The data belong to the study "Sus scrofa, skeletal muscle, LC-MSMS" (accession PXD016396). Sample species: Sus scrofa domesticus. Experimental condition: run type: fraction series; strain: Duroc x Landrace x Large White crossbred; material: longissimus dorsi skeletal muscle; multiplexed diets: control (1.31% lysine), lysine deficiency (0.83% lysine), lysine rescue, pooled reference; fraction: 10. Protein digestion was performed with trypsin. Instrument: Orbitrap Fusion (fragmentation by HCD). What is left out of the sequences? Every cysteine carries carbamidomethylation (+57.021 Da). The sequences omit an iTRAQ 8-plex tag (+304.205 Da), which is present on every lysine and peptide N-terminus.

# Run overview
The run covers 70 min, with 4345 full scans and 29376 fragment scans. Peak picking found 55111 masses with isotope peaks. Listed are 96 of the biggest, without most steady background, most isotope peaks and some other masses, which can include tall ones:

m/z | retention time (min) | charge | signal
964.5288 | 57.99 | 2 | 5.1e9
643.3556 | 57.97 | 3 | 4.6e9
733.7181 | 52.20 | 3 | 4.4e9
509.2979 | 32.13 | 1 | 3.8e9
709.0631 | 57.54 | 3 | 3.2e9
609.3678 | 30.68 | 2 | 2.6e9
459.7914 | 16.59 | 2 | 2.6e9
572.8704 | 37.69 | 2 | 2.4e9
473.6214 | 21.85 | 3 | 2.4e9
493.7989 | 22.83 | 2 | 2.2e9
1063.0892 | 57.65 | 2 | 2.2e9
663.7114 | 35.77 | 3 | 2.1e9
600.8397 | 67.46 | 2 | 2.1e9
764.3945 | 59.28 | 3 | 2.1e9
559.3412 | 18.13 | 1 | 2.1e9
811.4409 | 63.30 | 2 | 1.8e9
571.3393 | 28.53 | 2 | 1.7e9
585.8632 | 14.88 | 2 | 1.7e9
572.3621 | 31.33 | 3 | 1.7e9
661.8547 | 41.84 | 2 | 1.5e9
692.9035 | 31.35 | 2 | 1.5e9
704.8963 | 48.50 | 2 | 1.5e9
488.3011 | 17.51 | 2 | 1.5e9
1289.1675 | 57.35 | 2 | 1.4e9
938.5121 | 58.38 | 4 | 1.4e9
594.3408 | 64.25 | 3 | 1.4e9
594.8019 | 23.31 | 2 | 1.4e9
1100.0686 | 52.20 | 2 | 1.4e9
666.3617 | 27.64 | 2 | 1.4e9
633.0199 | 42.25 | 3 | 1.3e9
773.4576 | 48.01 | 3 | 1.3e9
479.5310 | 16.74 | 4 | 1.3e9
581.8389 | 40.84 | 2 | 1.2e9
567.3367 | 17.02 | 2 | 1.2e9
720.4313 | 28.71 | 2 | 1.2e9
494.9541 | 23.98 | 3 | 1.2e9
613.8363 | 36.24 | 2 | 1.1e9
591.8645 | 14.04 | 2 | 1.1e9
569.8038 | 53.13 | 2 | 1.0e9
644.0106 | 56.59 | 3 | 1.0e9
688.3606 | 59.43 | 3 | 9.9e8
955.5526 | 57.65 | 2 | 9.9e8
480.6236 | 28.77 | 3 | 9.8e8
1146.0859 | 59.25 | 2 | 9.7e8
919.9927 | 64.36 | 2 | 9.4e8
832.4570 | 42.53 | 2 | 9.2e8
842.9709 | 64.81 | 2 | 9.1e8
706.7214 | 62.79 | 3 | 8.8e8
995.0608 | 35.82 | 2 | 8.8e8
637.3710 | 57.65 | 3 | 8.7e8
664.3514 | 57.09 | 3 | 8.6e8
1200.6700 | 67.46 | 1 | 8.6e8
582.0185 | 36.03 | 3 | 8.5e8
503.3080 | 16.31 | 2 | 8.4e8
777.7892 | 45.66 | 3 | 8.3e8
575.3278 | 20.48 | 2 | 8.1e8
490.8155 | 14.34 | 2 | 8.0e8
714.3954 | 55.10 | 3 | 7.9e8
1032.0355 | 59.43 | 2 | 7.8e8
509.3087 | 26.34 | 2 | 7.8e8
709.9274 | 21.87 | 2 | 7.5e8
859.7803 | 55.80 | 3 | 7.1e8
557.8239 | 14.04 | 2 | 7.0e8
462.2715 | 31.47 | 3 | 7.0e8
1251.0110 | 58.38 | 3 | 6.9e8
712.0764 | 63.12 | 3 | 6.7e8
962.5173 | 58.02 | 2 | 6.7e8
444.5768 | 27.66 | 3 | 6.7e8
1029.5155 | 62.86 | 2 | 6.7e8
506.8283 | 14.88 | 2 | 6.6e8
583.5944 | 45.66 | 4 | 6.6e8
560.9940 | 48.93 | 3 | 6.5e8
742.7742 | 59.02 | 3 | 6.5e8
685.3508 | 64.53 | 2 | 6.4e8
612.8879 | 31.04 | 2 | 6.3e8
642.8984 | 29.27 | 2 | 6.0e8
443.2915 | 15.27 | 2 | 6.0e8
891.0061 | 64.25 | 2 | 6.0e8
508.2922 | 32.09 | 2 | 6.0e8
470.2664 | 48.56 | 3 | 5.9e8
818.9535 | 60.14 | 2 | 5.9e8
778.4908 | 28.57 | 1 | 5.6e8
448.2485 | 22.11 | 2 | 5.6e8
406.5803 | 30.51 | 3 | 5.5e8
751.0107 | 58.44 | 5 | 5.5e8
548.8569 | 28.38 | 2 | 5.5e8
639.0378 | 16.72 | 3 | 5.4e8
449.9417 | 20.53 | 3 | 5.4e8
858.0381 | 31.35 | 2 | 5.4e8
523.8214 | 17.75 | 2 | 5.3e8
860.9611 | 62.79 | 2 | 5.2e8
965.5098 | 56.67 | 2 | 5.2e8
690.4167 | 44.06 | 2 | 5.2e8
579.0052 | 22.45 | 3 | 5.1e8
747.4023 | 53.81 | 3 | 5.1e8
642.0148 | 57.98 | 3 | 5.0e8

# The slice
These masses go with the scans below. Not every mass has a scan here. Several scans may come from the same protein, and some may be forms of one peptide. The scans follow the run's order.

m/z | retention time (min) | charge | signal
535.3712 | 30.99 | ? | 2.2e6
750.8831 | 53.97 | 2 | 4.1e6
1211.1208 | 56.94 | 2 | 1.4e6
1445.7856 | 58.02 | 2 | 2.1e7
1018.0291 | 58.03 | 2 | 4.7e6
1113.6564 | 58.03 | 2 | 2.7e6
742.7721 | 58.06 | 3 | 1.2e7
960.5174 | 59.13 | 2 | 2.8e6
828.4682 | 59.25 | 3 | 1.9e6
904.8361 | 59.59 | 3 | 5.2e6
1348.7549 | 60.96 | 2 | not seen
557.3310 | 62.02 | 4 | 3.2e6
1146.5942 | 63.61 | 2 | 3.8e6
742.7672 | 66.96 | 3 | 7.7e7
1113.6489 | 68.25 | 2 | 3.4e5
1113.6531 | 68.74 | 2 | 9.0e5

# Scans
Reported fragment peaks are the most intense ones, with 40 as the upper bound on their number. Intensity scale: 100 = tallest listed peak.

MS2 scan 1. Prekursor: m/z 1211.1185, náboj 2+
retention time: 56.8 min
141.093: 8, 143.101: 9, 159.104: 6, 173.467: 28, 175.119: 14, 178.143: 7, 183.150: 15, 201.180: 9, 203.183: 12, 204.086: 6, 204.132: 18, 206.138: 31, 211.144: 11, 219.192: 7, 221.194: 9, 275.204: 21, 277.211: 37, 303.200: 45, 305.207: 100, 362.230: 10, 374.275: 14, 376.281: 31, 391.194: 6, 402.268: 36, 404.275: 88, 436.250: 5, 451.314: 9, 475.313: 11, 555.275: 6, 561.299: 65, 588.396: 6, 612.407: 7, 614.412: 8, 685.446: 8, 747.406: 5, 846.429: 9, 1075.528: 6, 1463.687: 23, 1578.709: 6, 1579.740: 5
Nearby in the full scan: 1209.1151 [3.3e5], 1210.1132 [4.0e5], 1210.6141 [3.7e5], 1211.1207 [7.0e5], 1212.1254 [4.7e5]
Best match: VPLAGTDGETTTQGLDGLSER, 99%
Peak annotations:
175.12: y1
376.28: a1
391.19: y3
404.28: b1
555.28: PLAGTD internal
561.30: y5
614.41: b3
685.45: b4
846.43: y8
1075.53: y10
1463.69: y14
1578.71: y15

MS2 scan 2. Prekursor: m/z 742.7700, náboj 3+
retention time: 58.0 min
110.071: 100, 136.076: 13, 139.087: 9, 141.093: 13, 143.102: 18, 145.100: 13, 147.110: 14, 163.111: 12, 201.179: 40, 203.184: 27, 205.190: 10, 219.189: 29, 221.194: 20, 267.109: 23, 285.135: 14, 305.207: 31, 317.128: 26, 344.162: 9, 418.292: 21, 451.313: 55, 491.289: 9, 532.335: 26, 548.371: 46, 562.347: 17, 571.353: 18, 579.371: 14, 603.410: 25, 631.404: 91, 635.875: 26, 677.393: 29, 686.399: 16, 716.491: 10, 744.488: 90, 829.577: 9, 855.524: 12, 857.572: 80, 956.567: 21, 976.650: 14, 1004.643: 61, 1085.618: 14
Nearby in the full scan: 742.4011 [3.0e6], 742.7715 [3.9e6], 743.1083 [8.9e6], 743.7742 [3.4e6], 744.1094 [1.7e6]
Best match: IGGVILFHETLYQK, 99%
Peak annotations:
110.07: immonium H
136.08: immonium Y
267.11: HE internal
285.14: FH internal
418.29: b1
451.31: y1
532.34: b3
562.35: y2-NH3
571.35: b8²⁺
579.37: y2
603.41: a4
631.40: b4
635.88: b9²⁺
677.39: b10-H2O²⁺
686.40: b10²⁺
716.49: a5
744.49: b5
829.58: a6
855.52: y4
857.57: b6
956.57: y5
976.65: a7
1004.64: b7
1085.62: y6

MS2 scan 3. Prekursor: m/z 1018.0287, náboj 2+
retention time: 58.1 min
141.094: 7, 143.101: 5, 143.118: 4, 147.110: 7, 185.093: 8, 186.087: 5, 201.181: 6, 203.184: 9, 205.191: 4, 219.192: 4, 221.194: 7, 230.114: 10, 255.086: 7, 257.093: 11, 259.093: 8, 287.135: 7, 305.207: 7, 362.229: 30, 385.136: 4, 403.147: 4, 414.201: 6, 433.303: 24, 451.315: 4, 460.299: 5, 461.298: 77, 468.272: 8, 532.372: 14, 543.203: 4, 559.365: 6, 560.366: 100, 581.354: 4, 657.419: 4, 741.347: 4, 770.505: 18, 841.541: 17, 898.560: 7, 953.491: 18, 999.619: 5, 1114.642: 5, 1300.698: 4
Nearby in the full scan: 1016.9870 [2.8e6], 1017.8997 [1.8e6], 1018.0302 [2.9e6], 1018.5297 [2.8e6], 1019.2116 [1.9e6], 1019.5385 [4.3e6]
Best match: GVVPLAGTDGETTTQGLD, 99%
Peak annotations:
186.09: QG internal
230.11: TQ internal
287.14: TQG internal
362.23: b1
403.15: TDGE internal
414.20: y4-H2O
433.30: a2
461.30: b2
532.37: a3
560.37: b3
657.42: b4
770.51: b5
841.54: b6
898.56: b7
999.62: b8
1114.64: b9
1300.70: b11

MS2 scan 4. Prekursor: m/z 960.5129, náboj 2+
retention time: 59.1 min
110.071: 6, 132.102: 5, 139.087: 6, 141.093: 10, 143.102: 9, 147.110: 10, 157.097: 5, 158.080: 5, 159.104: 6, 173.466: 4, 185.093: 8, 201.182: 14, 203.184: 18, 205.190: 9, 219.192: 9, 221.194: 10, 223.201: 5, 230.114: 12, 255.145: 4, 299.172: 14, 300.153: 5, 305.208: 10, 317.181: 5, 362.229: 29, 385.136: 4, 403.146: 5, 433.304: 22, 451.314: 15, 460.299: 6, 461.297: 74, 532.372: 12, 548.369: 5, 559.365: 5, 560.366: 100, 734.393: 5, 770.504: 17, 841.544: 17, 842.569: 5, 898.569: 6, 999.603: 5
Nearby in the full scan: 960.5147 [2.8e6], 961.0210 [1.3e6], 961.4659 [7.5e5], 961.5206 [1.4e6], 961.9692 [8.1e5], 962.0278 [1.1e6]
Compared with scan 3, the neutral mass is about 115.03 Da lighter. The peaks in common include that scan's b1, b2, b3, b5, b6, b7 and b8.
Best match: GVVPLAGTDGETTTQGL, 99%
Peak annotations:
132.10: y1
230.11: TQ internal
299.17: y3-H2O
300.15: y3-NH3
317.18: y3
362.23: b1
403.15: TDGE internal
433.30: a2
461.30: b2
532.37: a3
560.37: b3
770.50: b5
841.54: b6
898.57: b7
999.60: b8

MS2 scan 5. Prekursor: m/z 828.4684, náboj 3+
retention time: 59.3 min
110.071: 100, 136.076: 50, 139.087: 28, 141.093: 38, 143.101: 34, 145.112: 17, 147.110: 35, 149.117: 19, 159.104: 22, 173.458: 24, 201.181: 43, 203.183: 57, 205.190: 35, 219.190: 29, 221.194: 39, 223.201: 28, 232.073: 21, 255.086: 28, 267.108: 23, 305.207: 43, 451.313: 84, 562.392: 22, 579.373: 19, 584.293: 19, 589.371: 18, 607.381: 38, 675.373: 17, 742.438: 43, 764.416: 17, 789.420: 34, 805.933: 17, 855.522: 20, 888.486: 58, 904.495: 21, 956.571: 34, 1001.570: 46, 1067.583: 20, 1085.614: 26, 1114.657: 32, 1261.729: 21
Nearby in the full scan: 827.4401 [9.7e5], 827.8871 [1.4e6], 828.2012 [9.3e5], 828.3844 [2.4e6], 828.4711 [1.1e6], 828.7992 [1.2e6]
Compared with scan 2, the neutral mass is about 257.10 Da heavier. Shared peaks include that scan's y1, y2, y4, y5 and y6. Shifted by that mass: scan 2's b1 to 675.37 (b3 here), b3 to 789.42 (b5 here), b4 to 888.49 (b6 here), b5 to 1001.57 (b7 here), b6 to 1114.66 (b8 here).
Best match: PCIGGVILFHETLYQK, 99%
Peak annotations:
110.07: immonium H
136.08: immonium Y
267.11: HE internal
451.31: y1
579.37: y2
675.37: b3
742.44: y3
764.42: b11²⁺
789.42: b5
805.93: b12-H2O²⁺
855.52: y4
888.49: b6
956.57: y5
1001.57: b7
1067.58: y6-H2O
1085.61: y6
1114.66: b8
1261.73: b9

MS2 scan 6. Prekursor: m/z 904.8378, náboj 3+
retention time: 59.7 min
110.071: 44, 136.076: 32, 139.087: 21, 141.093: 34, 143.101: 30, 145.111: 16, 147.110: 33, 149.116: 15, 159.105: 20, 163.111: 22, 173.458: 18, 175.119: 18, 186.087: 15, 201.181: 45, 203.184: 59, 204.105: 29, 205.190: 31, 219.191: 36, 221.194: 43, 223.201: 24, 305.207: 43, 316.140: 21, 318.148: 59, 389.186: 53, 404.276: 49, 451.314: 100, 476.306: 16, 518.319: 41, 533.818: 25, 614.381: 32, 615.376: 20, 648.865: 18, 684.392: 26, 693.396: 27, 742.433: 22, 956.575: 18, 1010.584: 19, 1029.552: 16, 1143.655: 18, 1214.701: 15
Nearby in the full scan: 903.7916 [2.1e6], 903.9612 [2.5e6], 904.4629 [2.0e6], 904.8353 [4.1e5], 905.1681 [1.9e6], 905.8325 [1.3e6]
Best match: none found

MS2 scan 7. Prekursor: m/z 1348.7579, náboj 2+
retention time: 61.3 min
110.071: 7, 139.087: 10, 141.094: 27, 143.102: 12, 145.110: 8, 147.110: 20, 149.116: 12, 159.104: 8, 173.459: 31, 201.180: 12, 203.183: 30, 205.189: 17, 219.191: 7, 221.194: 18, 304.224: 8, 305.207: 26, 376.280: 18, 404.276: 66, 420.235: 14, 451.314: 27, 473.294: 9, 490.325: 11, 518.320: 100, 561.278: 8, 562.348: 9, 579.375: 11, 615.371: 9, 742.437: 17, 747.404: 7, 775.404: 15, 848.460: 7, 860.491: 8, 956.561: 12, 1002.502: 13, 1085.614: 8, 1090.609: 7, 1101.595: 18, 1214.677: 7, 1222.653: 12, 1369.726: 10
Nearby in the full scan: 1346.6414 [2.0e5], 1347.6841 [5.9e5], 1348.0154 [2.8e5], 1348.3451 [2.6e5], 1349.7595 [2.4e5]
Compared with scan 5, the neutral mass is about 213.12 Da heavier. Recurring here: scan 5's y1, y2, y3, y5 and y6. Moved by the same mass: scan 5's b6 to 1101.60 (b8 here), b7 to 1214.68 (b9 here).
Best match: VNPCIGGVILFHETLYQK, 99%
Peak annotations:
110.07: immonium H
376.28: a1
404.28: b1
451.31: y1
490.33: a2
518.32: b2
562.35: y2-NH3
579.38: y2
615.37: b3
742.44: y3
747.40: a4
775.40: b4
956.56: y5
1085.61: y6
1101.60: b8
1214.68: b9
1222.65: y7
1369.73: y8

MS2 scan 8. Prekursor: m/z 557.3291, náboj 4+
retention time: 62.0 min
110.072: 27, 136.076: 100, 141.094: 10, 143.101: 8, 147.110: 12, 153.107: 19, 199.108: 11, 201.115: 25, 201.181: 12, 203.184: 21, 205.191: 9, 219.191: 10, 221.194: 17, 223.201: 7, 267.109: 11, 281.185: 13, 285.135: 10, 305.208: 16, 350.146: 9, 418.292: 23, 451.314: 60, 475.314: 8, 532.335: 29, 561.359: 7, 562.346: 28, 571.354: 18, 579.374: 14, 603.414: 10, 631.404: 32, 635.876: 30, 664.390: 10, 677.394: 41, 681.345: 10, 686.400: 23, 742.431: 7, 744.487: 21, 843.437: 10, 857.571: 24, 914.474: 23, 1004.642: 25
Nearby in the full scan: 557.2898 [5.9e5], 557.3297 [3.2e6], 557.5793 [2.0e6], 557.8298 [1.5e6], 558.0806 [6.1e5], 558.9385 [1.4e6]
The same neutral mass as scan 2, in a different charge state, but 4 min later. Recurring here: that scan's b5, b6, b7, b8²⁺, b9²⁺, b10²⁺, y1 and y2.
Best match: IGGVILFHETLYQK, 99%
Peak annotations:
110.07: immonium H
136.08: immonium Y
267.11: HE internal
285.14: FH internal
418.29: b1
451.31: y1
475.31: b2
532.34: b3
561.36: y2-H2O
562.35: y2-NH3
571.35: b8²⁺
579.37: y2
603.41: a4
631.40: b4
635.88: b9²⁺
677.39: b10-H2O²⁺
686.40: b10²⁺
742.43: y3
744.49: b5
857.57: b6
1004.64: b7

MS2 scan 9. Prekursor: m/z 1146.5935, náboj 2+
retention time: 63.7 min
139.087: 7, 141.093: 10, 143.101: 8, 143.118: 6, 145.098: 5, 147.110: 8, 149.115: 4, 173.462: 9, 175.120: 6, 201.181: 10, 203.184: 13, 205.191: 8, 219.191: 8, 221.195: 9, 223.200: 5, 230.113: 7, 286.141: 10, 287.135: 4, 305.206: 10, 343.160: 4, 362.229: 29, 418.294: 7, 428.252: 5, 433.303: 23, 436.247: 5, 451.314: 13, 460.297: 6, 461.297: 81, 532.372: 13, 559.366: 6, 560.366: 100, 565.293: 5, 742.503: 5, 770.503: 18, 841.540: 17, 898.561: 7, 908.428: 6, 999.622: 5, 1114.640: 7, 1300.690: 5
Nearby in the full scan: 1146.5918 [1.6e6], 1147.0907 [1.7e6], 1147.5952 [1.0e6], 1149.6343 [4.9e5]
Against scan 3, this peptide measures about 257.13 Da heavier. Shared peaks include that scan's b2, b3, b5, b6, b7, b8, b9 and b11.
Best match: GVVPLAGTDGETTTQGLDGLS, 90%
Peak annotations:
230.11: TQ internal
287.14: TQG internal
343.16: GLDG internal
362.23: b1
433.30: a2
461.30: b2
532.37: a3
560.37: b3
742.50: a5
770.50: b5
841.54: b6
898.56: b7
999.62: b8
1114.64: b9
1300.69: b11

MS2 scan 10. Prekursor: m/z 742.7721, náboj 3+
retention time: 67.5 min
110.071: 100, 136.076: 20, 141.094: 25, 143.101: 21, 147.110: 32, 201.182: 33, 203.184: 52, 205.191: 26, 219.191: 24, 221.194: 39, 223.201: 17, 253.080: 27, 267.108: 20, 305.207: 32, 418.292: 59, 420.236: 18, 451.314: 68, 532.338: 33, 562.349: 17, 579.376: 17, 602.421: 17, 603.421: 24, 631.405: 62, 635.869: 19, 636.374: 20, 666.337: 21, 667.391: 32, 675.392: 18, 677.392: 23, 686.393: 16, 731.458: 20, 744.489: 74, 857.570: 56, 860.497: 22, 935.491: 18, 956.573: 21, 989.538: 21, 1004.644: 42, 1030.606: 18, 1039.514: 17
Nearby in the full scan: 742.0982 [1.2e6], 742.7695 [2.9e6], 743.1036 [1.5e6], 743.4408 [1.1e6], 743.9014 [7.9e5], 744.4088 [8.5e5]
The same precursor as scan 2, but 9 min later. The peaks in common include that scan's b5, b6, b7, b9²⁺, b10²⁺, y1, y2 and y5.
Best match: IGGVILFHETLYQK, 99%
Peak annotations:
110.07: immonium H
136.08: immonium Y
267.11: HE internal
418.29: b1
451.31: y1
532.34: b3
562.35: y2-NH3
579.38: y2
631.41: b4
635.87: b9²⁺
636.37: b9²⁺ M+1
677.39: b10-H2O²⁺
686.39: b10²⁺
744.49: b5
857.57: b6
956.57: y5
1004.64: b7

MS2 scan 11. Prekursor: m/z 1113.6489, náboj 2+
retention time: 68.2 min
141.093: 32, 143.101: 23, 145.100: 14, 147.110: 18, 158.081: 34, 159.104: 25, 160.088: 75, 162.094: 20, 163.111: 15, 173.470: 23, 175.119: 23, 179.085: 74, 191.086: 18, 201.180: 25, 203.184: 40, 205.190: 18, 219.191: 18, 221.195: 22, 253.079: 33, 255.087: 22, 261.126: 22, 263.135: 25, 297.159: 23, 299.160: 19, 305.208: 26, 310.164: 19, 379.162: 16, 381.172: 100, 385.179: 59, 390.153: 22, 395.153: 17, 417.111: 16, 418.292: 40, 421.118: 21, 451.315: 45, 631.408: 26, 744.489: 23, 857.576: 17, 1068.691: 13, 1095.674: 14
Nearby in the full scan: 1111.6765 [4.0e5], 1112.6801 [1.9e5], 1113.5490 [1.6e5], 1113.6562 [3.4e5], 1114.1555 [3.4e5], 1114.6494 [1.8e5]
Same neutral mass as scan 8, in a different charge state, but 6 min later. Shared peaks include that scan's b1, b4, b5, b6 and y1.
Best match: IGGVILFHETLYQK, 60%
Peak annotations:
418.29: b1
451.32: y1
631.41: b4
744.49: b5
857.58: b6

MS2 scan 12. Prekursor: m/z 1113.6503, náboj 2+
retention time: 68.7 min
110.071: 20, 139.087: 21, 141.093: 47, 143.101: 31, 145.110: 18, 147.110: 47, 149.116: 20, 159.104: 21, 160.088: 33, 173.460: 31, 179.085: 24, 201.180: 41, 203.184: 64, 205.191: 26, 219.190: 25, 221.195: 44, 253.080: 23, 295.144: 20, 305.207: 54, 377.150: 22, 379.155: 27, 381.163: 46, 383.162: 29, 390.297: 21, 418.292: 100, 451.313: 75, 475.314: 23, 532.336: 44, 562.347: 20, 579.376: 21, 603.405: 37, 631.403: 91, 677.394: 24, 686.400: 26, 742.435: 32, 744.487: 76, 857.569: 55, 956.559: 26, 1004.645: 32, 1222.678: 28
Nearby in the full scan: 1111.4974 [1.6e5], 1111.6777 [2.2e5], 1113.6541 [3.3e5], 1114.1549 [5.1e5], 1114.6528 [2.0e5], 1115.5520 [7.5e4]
Same neutral mass as scan 8, at another charge, but 7 min later. Shared peaks include that scan's b4, b5, b6, b7, b10²⁺, y1, y2 and y3.
Best match: IGGVILFHETLYQK, 99%
Peak annotations:
110.07: immonium H
390.30: a1
418.29: b1
451.31: y1
475.31: b2
532.34: b3
562.35: y2-NH3
579.38: y2
603.41: a4
631.40: b4
677.39: b10-H2O²⁺
686.40: b10²⁺
742.44: y3
744.49: b5
857.57: b6
956.56: y5
1004.65: b7
1222.68: y7

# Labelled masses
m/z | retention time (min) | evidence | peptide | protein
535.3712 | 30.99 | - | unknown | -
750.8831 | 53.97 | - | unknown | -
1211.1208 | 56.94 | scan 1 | VPLAGTDGETTTQGLDGLSER | ALDOA (or a close relative)
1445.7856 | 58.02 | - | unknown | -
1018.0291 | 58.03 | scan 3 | GVVPLAGTDGETTTQGLD | ALDOA (or a close relative)
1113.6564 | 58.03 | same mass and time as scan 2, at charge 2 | IGGVILFHETLYQK | ALDOA
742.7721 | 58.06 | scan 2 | IGGVILFHETLYQK | ALDOA
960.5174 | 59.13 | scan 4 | GVVPLAGTDGETTTQGL | ALDOA (or a close relative)
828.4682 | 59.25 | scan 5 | PCIGGVILFHETLYQK | ALDOA
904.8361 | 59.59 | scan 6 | unknown | -
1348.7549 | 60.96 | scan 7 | VNPCIGGVILFHETLYQK | ALDOA
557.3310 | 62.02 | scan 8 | IGGVILFHETLYQK | ALDOA
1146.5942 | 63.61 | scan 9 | GVVPLAGTDGETTTQGLDGLS | ALDOA (or a close relative)
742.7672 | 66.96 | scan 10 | IGGVILFHETLYQK | ALDOA
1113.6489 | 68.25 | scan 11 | IGGVILFHETLYQK (uncertain) | ALDOA, if the peptide is right
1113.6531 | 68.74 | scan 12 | IGGVILFHETLYQK | ALDOA

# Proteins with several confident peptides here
- Scans 1, 2, 3, 4, 5, 7, 8, 9, 10 and 12: 7 peptides of Fructose-bisphosphate aldolase (ALDOA, A0A8D1HN75). These scans cover residues 242-259 and 284-306 of its 536 residues. 4 of the peptides could also come from a close relative. Scan 11 may belong here too.